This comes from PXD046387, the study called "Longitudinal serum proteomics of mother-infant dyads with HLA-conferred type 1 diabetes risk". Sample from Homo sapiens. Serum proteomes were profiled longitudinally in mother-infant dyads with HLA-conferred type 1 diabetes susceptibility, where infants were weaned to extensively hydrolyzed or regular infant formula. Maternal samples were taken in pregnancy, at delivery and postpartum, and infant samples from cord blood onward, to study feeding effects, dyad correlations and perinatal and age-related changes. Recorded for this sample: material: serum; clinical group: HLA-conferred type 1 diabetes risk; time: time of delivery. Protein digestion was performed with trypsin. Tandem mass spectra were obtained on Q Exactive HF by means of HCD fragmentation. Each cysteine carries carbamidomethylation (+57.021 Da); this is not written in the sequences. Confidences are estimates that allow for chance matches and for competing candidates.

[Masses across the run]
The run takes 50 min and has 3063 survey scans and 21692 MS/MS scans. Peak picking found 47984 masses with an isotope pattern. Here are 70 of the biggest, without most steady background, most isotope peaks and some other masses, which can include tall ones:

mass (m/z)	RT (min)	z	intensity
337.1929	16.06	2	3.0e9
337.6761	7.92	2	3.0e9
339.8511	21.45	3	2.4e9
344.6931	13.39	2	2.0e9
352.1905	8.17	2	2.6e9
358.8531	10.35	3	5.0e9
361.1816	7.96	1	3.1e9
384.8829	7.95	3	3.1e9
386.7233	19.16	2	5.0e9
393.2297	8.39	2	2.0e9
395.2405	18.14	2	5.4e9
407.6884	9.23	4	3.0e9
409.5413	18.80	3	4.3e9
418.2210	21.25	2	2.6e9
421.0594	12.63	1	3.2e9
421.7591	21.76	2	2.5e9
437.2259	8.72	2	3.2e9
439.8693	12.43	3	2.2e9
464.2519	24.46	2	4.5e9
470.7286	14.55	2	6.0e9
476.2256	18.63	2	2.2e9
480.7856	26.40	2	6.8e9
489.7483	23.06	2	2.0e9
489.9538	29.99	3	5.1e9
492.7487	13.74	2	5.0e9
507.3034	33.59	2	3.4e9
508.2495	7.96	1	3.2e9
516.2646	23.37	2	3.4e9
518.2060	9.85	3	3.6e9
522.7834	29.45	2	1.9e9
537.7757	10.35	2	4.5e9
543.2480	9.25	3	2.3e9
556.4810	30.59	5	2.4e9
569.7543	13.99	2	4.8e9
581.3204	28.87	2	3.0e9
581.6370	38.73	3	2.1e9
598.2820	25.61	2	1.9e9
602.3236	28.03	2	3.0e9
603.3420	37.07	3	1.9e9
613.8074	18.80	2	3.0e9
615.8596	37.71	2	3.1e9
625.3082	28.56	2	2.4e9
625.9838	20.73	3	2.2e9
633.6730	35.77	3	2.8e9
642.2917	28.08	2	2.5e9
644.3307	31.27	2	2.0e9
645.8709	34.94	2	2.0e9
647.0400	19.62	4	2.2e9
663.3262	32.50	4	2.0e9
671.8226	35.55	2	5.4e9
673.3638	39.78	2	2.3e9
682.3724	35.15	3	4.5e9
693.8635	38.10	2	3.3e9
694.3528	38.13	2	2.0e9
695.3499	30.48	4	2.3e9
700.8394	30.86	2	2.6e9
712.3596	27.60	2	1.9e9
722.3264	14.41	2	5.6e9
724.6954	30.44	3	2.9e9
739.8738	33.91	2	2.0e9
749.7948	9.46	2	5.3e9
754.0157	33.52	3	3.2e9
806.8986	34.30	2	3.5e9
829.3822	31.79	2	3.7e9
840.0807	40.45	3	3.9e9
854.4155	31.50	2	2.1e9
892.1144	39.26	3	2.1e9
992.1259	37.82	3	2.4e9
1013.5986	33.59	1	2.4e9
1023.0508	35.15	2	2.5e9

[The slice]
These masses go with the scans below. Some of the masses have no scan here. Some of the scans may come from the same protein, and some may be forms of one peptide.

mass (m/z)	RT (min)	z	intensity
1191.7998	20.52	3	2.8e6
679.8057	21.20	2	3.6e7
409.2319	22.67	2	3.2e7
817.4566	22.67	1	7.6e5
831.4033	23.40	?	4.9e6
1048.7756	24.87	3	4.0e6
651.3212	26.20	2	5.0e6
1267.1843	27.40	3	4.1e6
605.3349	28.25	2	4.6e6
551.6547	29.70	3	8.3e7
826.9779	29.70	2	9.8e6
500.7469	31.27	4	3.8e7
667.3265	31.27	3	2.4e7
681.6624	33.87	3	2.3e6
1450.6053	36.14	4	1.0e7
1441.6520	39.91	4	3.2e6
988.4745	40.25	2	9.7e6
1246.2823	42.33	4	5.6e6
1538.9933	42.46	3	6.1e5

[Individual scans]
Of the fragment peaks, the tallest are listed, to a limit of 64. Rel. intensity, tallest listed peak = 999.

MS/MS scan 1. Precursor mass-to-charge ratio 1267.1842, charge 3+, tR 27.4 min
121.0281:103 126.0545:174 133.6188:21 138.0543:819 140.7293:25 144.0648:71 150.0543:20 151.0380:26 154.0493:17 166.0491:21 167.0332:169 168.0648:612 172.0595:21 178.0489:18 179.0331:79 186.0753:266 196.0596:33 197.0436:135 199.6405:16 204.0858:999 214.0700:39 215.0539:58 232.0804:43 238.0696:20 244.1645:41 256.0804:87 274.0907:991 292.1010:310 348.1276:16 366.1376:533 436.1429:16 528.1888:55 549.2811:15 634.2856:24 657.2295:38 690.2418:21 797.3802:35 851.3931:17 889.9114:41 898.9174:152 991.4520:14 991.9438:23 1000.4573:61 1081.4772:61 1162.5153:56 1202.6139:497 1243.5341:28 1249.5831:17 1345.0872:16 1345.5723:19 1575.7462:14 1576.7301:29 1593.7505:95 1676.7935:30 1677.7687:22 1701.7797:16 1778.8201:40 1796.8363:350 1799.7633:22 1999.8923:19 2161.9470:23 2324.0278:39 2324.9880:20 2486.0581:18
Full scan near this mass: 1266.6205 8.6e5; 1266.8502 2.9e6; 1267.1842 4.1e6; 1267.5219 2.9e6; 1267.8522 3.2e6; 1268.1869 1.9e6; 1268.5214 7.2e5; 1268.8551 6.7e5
Labelled peaks: -
Proposed peptides: no confident match

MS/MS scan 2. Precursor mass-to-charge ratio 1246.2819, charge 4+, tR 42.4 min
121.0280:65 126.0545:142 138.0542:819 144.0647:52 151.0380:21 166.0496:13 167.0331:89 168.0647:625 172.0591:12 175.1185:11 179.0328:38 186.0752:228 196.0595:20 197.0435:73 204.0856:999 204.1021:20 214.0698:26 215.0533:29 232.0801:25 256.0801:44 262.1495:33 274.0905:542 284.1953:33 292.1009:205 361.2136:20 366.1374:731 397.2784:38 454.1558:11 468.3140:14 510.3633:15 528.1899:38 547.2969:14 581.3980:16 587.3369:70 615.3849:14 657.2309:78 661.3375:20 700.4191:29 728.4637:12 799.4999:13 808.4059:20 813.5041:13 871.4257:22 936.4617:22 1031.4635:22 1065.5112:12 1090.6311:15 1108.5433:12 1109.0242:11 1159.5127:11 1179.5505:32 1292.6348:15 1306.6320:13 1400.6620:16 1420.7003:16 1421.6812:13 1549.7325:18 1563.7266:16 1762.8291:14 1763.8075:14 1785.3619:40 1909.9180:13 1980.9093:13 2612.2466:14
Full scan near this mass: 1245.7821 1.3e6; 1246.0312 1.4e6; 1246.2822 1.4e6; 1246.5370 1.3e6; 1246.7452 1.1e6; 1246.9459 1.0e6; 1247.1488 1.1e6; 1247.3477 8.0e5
Labelled peaks: -
Proposed peptides: not identified

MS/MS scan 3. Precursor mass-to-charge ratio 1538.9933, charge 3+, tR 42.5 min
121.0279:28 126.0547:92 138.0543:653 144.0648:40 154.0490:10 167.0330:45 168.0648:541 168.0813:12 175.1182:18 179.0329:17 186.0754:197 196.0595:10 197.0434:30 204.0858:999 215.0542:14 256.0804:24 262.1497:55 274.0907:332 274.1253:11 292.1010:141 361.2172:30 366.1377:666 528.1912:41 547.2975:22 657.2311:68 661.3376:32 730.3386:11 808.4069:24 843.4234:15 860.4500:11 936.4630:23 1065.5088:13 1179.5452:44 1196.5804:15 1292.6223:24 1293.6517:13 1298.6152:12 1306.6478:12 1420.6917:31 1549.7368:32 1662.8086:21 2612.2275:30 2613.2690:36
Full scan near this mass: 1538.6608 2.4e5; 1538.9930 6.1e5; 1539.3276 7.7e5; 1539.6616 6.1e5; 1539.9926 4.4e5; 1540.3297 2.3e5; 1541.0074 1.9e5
Labelled peaks: -
Proposed peptides: no reliable match

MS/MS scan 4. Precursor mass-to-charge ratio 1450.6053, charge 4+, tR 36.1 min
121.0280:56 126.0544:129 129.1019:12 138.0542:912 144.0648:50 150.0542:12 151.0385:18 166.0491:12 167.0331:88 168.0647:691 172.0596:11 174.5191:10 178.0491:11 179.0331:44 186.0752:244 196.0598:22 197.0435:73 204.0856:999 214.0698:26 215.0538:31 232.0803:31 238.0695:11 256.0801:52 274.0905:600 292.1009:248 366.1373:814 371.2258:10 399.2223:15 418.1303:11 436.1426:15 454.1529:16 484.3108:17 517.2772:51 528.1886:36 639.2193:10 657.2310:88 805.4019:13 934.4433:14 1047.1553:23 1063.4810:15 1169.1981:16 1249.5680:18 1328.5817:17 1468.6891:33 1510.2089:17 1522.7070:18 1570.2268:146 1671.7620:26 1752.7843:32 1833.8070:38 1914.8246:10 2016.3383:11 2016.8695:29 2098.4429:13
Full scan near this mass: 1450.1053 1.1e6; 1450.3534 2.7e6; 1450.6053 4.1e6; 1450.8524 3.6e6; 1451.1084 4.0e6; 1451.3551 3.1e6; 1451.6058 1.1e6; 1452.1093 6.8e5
Labelled peaks:
  517.2772 y4
  805.4019 y6
  934.4433 y7
  1063.4810 y8
  1249.5680 y9
  371.2258 b3
  484.3108 b4
  129.1019 y1-H2O
  138.0542 HexNAc fragment oxonium
  144.0648 HexNAc fragment oxonium
  168.0647 HexNAc-2H2O oxonium
  186.0752 HexNAc-H2O oxonium
  204.0856 HexNAc oxonium
  274.0905 NeuAc-H2O oxonium
  292.1009 NeuAc oxonium
  366.1373 HexHexNAc oxonium
  528.1886 Hex2HexNAc oxonium
  657.2310 HexHexNAcNeuAc oxonium
  1047.1553 Y1^3
  1468.6891 Y0^2
  1570.2268 Y1^2
  1671.7620 Y2^2
  1752.7843 Y3^2
  1833.8070 Y4^2
Proposed peptides: {"LKELPGVCN[Glycan:HexNAc5Hex6NeuAc3]ETMMALWEECKPCLK selected as M+2": "90%"}

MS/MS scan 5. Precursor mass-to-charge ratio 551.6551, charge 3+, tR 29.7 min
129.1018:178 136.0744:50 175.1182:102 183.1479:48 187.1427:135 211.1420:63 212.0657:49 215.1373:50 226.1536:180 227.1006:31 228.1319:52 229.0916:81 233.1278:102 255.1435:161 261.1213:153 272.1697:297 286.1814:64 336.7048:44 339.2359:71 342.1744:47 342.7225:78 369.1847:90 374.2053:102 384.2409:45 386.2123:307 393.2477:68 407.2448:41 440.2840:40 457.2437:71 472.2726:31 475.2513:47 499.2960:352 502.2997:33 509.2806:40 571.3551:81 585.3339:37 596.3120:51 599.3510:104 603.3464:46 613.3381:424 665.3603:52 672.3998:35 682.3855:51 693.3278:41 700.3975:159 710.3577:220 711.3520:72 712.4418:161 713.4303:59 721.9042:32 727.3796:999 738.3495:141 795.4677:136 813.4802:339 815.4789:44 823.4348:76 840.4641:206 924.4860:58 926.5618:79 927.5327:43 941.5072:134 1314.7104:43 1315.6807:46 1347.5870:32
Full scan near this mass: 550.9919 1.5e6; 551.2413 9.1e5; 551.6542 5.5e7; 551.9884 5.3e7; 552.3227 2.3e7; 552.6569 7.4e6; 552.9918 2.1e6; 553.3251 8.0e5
Labelled peaks:
  175.1182 y1
  272.1697 y2
  386.2123 y3
  499.2960 y4
  613.3381 y5
  727.3796 y6
  840.4641 y7
  941.5072 y8
  1314.7104 y11
  721.9042 y12^2
  211.1420 b2
  339.2359 b3
  599.3510 b5
  712.4418 b6
  813.4802 b7
  407.2448 b7^2
  926.5618 b8
  255.1435 y2-NH3
  369.1847 y3-NH3
  596.3120 y5-NH3
  710.3577 y6-NH3
  823.4348 y7-NH3
  924.4860 y8-NH3
  795.4677 b7-H2O
  682.3855 b12-H2O^2
  183.1479 a2
  571.3551 a5
  187.1427 internal IT-CO
  215.1373 internal IT
  226.1536 internal PK
  228.1319 internal IN
  229.0916 internal NN
  233.1278 internal PY-CO
  261.1213 internal PY
  342.1744 internal INN
  374.2053 internal PYI
  475.2513 internal PYIT
  502.2997 internal KPYI
  700.3975 internal PKPYIT
  136.0744 immonium Y
Proposed peptides: {"LPKPYITINNLNPR": "99%"}

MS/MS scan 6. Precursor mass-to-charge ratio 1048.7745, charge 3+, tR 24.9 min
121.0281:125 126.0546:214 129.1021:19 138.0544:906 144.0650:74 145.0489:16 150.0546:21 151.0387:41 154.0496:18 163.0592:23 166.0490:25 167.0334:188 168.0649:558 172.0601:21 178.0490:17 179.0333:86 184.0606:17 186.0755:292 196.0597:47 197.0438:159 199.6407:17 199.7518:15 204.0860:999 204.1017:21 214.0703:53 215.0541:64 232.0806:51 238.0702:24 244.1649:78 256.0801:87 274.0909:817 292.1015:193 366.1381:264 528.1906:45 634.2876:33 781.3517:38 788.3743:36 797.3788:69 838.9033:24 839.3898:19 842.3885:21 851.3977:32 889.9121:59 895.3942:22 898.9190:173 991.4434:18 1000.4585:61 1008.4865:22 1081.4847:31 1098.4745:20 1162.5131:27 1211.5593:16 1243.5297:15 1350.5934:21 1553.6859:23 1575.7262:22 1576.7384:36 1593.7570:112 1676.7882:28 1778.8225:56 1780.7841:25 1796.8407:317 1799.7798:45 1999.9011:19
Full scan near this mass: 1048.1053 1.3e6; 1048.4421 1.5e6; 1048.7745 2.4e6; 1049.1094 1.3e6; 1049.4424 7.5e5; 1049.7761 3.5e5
Labelled peaks:
  244.1649 y2
  634.2876 y5
  781.3517 y6
  895.3942 y7
  1008.4865 y8
  1350.5934 b11
  129.1021 y1-H2O
  991.4434 y8-NH3
  138.0544 HexNAc fragment oxonium
  144.0650 HexNAc fragment oxonium
  168.0649 HexNAc-2H2O oxonium
  186.0755 HexNAc-H2O oxonium
  204.0860 HexNAc oxonium
  274.0909 NeuAc-H2O oxonium
  292.1015 NeuAc oxonium
  366.1381 HexHexNAc oxonium
  528.1906 Hex2HexNAc oxonium
  797.3788 Y0^2
  898.9190 Y1^2
  1000.4585 Y2^2
  1081.4847 Y3^2
  1162.5131 Y4^2
  1243.5297 Y5^2
  1593.7570 Y0
  1796.8407 Y1
  1999.9011 Y2
Proposed peptides: {"ENKDVLN[Glycan:HexNAc3Hex4NeuAc1]FTCEPK selected as M+2": "90%"}

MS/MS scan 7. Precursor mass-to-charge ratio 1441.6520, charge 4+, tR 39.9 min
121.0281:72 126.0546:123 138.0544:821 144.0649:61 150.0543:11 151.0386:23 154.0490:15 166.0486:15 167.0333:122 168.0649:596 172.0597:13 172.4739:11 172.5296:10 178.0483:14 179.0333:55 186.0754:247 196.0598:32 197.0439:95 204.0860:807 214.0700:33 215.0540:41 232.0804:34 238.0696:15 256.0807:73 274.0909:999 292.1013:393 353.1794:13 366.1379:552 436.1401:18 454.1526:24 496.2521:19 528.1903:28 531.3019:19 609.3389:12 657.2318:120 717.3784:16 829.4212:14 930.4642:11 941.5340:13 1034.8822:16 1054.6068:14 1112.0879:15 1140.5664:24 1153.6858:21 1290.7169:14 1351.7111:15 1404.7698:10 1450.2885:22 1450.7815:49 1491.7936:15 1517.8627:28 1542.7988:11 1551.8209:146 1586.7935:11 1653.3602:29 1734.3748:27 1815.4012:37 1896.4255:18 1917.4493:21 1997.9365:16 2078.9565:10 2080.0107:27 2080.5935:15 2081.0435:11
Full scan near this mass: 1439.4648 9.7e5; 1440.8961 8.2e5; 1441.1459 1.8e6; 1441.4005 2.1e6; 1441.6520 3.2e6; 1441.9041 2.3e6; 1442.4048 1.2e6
Labelled peaks:
  496.2521 y3
  609.3389 y4
  829.4212 y6
  930.4642 y7
  941.5340 b9
  1054.6068 b10
  1153.6858 b11
  1290.7169 b12
  1404.7698 b13
  1517.8627 b14
  1140.5664 y9-NH3
  138.0544 HexNAc fragment oxonium
  144.0649 HexNAc fragment oxonium
  168.0649 HexNAc-2H2O oxonium
  186.0754 HexNAc-H2O oxonium
  204.0860 HexNAc oxonium
  366.1379 HexHexNAc oxonium
  528.1903 Hex2HexNAc oxonium
  1034.8822 Y1^3
  1450.2885 Y0^2
  1551.8209 Y1^2
  1653.3602 Y2^2
  1734.3748 Y3^2
  1815.4012 Y4^2
  1896.4255 Y5^2
  1450.7815 Y0^2+i
Proposed peptides: {"VSEGKDVLLLVHNLPQNLTGYIWYK plus an N-glycan near 2864 Da; its composition is open": "90%"}

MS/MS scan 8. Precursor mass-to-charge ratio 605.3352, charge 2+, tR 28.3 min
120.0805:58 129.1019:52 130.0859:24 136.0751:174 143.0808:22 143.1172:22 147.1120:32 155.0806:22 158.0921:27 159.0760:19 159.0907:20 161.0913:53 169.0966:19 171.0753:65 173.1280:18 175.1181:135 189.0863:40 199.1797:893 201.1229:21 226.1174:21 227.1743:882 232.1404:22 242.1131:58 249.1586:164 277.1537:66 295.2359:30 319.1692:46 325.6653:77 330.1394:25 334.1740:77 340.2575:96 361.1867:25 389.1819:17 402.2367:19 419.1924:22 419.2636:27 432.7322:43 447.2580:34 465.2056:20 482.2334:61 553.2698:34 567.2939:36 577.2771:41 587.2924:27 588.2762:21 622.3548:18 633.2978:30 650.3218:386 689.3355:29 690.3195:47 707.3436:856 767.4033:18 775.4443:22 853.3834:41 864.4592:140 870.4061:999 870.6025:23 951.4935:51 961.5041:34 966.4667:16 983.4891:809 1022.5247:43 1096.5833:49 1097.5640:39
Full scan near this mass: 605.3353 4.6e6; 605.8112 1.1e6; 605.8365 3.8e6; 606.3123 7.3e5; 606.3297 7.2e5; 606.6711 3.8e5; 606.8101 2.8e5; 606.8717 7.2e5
Labelled peaks:
  175.1181 y1
  232.1404 y2
  319.1692 y3
  482.2334 y4
  553.2698 y5
  650.3218 y6
  325.6653 y6^2
  707.3436 y7
  870.4061 y8
  983.4891 y9
  1096.5833 y10
  227.1743 b2
  340.2575 b3
  158.0921 y1-NH3
  465.2056 y4-NH3
  633.2978 y6-NH3
  689.3355 y7-H2O
  690.3195 y7-NH3
  853.3834 y8-NH3
  966.4667 y9-NH3
  199.1797 a2
  155.0806 internal GP
  169.0966 internal PA
  226.1174 internal GPA
  249.1586 internal IY-CO
  277.1537 internal IY
  334.1740 internal IYG
  389.1819 internal YGPA
  419.1924 internal PAYS
  447.2580 internal IIYG
  136.0751 immonium Y
Proposed peptides: {"IIIYGPAYSGR": "99%"}

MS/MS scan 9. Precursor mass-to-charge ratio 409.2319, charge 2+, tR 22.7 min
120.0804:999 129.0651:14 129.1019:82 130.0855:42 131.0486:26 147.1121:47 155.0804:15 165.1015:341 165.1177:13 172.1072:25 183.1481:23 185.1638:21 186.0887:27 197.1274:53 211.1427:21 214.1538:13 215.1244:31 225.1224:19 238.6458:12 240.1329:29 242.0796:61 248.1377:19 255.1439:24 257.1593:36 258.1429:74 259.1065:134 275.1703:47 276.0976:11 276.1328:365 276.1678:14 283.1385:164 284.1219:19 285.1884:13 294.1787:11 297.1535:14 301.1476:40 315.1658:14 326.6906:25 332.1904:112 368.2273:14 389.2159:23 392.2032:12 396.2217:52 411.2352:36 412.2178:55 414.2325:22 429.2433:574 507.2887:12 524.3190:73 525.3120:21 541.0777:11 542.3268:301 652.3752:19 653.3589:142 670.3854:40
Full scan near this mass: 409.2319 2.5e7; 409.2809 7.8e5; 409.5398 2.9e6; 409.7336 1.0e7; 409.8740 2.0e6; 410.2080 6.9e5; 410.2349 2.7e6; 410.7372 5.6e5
Labelled peaks:
  147.1121 y1
  275.1703 y2
  332.1904 y3
  429.2433 y4
  215.1244 y4^2
  542.3268 y5
  670.3854 y6
  276.1328 b2
  389.2159 b3
  129.1019 y1-H2O
  130.0855 y1-NH3
  257.1593 y2-H2O
  258.1429 y2-NH3
  315.1658 y3-NH3
  411.2352 y4-H2O
  412.2178 y4-NH3
  653.3589 y6-NH3
  259.1065 b2-NH3
  248.1377 a2
  155.0804 internal PG
  183.1481 internal LP-CO
  211.1427 internal LP
  283.1385 internal PGQ
  396.2217 internal QLPG
  120.0804 immonium F
Proposed peptides: {"FQLPGQK": "99%"}

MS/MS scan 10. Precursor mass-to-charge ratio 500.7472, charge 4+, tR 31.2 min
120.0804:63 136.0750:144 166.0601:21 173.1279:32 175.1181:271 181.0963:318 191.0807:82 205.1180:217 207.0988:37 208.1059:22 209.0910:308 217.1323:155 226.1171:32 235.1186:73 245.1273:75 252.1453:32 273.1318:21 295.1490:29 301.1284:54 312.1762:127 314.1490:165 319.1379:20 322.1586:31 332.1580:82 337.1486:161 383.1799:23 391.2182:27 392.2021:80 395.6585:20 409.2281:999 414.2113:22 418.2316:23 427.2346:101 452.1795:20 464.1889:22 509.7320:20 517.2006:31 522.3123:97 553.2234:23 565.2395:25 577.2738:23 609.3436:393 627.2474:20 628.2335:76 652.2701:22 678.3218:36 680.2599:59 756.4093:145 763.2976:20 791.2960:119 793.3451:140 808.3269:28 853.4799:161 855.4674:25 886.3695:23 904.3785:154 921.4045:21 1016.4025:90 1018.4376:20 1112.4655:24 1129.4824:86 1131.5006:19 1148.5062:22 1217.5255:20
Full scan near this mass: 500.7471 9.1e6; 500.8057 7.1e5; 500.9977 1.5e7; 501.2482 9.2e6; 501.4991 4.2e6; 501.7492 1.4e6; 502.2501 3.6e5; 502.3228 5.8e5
Labelled peaks:
  175.1181 y1
  312.1762 y2
  409.2281 y3
  205.1180 y3^2
  522.3123 y4
  609.3436 y5
  756.4093 y6
  427.2346 y7^2
  295.1490 y2-NH3
  391.2182 y3-H2O
  392.2021 y3-NH3
  418.2316 y7-H2O^2
  209.0910 b2-H2O
  337.1486 b3-H2O
  452.1795 b4-H2O
  553.2234 b5-H2O
  1016.4025 b8-H2O
  1129.4824 b9-H2O
  217.1323 internal PF-CO
  226.1171 internal PQ
  235.1186 internal PH
  245.1273 internal PF
  273.1318 internal YH-CO
  301.1284 internal YH
  314.1490 internal PFS-H2O
  332.1580 internal PFS
  414.2113 internal HYL
  464.1889 internal YHY
  517.2006 internal DTYH
  565.2395 internal TYHY
  577.2738 internal YHYL
  120.0804 immonium F
  136.0750 immonium Y
Proposed peptides: {"EPQDTYHYLPFSLPHR": "90%"}

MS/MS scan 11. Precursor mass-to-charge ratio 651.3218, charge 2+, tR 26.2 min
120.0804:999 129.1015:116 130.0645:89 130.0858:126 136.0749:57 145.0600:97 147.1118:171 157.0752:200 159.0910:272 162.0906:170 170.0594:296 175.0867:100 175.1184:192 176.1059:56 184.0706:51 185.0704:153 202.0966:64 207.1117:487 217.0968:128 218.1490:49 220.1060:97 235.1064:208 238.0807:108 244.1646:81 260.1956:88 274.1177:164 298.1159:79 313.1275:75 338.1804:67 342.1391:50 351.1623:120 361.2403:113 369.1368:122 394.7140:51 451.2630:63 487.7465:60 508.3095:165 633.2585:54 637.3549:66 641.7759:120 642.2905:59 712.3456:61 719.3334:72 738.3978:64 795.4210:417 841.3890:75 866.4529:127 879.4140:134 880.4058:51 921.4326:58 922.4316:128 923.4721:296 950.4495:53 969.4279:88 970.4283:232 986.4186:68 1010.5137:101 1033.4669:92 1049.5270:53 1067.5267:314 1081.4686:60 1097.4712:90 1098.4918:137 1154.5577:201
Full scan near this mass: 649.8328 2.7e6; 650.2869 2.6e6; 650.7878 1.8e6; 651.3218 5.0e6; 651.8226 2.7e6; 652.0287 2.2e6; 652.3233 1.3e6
Labelled peaks: -
Proposed peptides: no peptide assigned

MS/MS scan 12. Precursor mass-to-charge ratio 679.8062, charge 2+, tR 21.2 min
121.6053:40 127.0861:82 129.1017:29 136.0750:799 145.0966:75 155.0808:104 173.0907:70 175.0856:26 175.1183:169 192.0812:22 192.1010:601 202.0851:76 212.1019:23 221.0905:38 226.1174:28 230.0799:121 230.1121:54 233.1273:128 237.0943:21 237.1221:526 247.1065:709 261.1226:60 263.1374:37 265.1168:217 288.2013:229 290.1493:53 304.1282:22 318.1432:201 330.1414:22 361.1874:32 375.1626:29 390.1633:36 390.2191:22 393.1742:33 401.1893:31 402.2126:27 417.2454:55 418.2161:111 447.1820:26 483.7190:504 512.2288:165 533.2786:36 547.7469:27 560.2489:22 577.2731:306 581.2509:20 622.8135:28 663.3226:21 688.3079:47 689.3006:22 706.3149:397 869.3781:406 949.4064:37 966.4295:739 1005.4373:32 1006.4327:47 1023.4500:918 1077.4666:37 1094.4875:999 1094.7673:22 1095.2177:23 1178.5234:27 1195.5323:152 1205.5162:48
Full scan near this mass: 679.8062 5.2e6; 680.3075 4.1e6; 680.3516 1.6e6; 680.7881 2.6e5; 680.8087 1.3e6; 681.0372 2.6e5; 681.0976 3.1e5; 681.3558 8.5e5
Labelled peaks:
  175.1183 y1
  288.2013 y2
  417.2454 y3
  577.2731 y4
  706.3149 y5
  869.3781 y6
  966.4295 y7
  483.7190 y7^2
  1023.4500 y8
  512.2288 y8^2
  1094.4875 y9
  547.7469 y9^2
  1195.5323 y10
  265.1168 b2
  393.1742 b4
  560.2489 y4-NH3
  688.3079 y5-H2O
  949.4064 y7-NH3
  1005.4373 y8-H2O
  1006.4327 y8-NH3
  1077.4666 y9-NH3
  247.1065 b2-H2O
  318.1432 b3-H2O
  375.1626 b4-H2O
  237.1221 a2
  127.0861 internal GP-CO
  145.0966 internal TA-CO
  155.0808 internal GP
  173.0907 internal TA
  212.1019 internal TAG-H2O
  226.1174 internal AGP
  230.1121 internal TAG
  233.1273 internal PY-CO
  261.1226 internal PY
  390.1633 internal PYE
  447.1820 internal GPYE
  136.0750 immonium Y
Proposed peptides: {"YTAGPYECEIR": "99%"}

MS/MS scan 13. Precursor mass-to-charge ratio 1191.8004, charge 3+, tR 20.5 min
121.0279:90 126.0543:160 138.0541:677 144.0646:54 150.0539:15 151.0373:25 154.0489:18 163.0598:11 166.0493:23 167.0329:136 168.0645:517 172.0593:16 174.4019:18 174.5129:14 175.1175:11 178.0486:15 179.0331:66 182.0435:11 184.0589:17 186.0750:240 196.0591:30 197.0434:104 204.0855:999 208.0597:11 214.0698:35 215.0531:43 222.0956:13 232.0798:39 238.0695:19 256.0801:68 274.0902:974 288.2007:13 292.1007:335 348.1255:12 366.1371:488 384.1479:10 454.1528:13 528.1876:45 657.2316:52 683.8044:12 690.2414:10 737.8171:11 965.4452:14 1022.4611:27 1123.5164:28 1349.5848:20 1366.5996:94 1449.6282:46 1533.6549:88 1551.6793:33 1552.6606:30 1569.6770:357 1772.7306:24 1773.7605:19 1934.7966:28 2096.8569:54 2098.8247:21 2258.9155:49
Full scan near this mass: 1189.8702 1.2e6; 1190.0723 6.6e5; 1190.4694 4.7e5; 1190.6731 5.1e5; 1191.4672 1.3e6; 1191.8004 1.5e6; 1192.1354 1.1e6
Labelled peaks:
  175.1175 y1
  288.2007 y2
  965.4452 y7
  1022.4611 y8
  1123.5164 y9
  384.1479 b4-H2O
  138.0541 HexNAc fragment oxonium
  144.0646 HexNAc fragment oxonium
  168.0645 HexNAc-2H2O oxonium
  186.0750 HexNAc-H2O oxonium
  204.0855 HexNAc oxonium
  274.0902 NeuAc-H2O oxonium
  292.1007 NeuAc oxonium
  366.1371 HexHexNAc oxonium
  528.1876 Hex2HexNAc oxonium
  657.2316 HexHexNAcNeuAc oxonium
  683.8044 Y0^2
  1366.5996 Y0
  1569.6770 Y1
  1772.7306 Y2
  1934.7966 Y3
  2096.8569 Y4
  2258.9155 Y5
Proposed peptides: {"N[Glycan:HexNAc4Hex5NeuAc2]ETGPYQCEIR selected as M+2": "90%"}

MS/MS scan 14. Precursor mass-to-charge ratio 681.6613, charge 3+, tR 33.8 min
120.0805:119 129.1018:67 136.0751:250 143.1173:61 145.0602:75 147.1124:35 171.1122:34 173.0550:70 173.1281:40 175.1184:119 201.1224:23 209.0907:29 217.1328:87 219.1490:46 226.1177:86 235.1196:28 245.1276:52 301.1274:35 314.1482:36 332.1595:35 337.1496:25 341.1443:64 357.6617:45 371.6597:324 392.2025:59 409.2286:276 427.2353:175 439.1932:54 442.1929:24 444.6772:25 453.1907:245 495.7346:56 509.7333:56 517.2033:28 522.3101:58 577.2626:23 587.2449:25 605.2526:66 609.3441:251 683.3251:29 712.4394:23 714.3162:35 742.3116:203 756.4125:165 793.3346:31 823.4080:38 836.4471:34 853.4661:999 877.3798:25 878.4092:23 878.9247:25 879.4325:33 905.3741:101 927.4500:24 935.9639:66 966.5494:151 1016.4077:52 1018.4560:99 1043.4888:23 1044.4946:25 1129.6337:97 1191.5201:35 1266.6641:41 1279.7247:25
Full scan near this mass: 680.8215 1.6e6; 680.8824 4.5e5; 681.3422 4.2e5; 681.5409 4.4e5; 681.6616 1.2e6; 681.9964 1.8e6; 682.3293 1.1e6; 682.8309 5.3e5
Compared with scan 10, the neutral mass is about 43.00 Da heavier. Shared peaks include that scan's y1, y3, y4, y5, y6 and y7^2.
Labelled peaks:
  175.1184 y1
  409.2286 y3
  522.3101 y4
  609.3441 y5
  756.4125 y6
  853.4661 y7
  427.2353 y7^2
  966.5494 y8
  1266.6641 y10
  823.4080 y13^2
  935.9639 y15^2
  173.0550 b1
  392.2025 y3-NH3
  836.4471 y7-NH3
  878.9247 y14-NH3^2
  927.4500 y15-NH3^2
  587.2449 b9-NH3^2
  145.0602 a1
  173.1281 internal SL-CO
  201.1224 internal SL
  217.1328 internal PF-CO
  226.1177 internal PQ
  235.1196 internal PH
  245.1276 internal PF
  301.1274 internal YH
  314.1482 internal PFS-H2O
  332.1595 internal PFS
  341.1443 internal PQD
  442.1929 internal PQDT
  517.2033 internal DTYH
  605.2526 internal PQDTY
  742.3116 internal PQDTYH
  120.0805 immonium F
  136.0751 immonium Y
  879.4325 y14-NH3^2+i
Proposed peptides: {"[Carbamyl]-EPQDTYHYLPFSLPHR": "90%"}

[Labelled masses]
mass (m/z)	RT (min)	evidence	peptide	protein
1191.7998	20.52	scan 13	N[Glycan:HexNAc4Hex5NeuAc2]ETGPYQCEIR selected as M+2	PSG1 (or a close relative)
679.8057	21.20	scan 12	YTAGPYECEIR	PSG1 (or a close relative)
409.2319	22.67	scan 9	FQLPGQK	PSG1
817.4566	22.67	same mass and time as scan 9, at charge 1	FQLPGQK	PSG1
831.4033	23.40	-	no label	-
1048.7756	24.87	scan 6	ENKDVLN[Glycan:HexNAc3Hex4NeuAc1]FTCEPK selected as M+2	PSG1 (or a close relative)
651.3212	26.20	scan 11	no label	-
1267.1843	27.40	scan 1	no label	-
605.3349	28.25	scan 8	IIIYGPAYSGR	PSG1 (or a close relative)
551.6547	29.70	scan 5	LPKPYITINNLNPR	PSG1 (or a close relative)
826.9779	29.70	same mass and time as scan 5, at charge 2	LPKPYITINNLNPR	PSG1 (or a close relative)
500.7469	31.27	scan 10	EPQDTYHYLPFSLPHR	CLU
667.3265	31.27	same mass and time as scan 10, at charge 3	EPQDTYHYLPFSLPHR	CLU
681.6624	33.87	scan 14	[Carbamyl]-EPQDTYHYLPFSLPHR	CLU
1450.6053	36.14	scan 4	LKELPGVCN[Glycan:HexNAc5Hex6NeuAc3]ETMMALWEECKPCLK selected as M+2	CLU
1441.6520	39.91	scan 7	VSEGKDVLLLVHNLPQNLTGYIWYK, glycosylated (about 2864 Da of glycan, composition uncertain)	PSG1 (or a close relative)
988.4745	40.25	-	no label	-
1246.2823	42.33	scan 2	no label	-
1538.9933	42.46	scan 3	no label	-

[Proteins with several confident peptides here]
- Scans 4, 10 and 14: 2 peptides of Clusterin (CLU, P10909). These scans cover residues 95-118 and 199-214 of its 449 residues.
- Scans 5, 6, 7, 8, 9, 12 and 13: 7 peptides of Pregnancy-specific beta-1-glycoprotein 1 (PSG1, P11464). These scans cover residues 45-69, 88-98, 210-220, 239-265, 303-313 and 372-378 of its 419 residues. 6 of the peptides could also come from a close relative.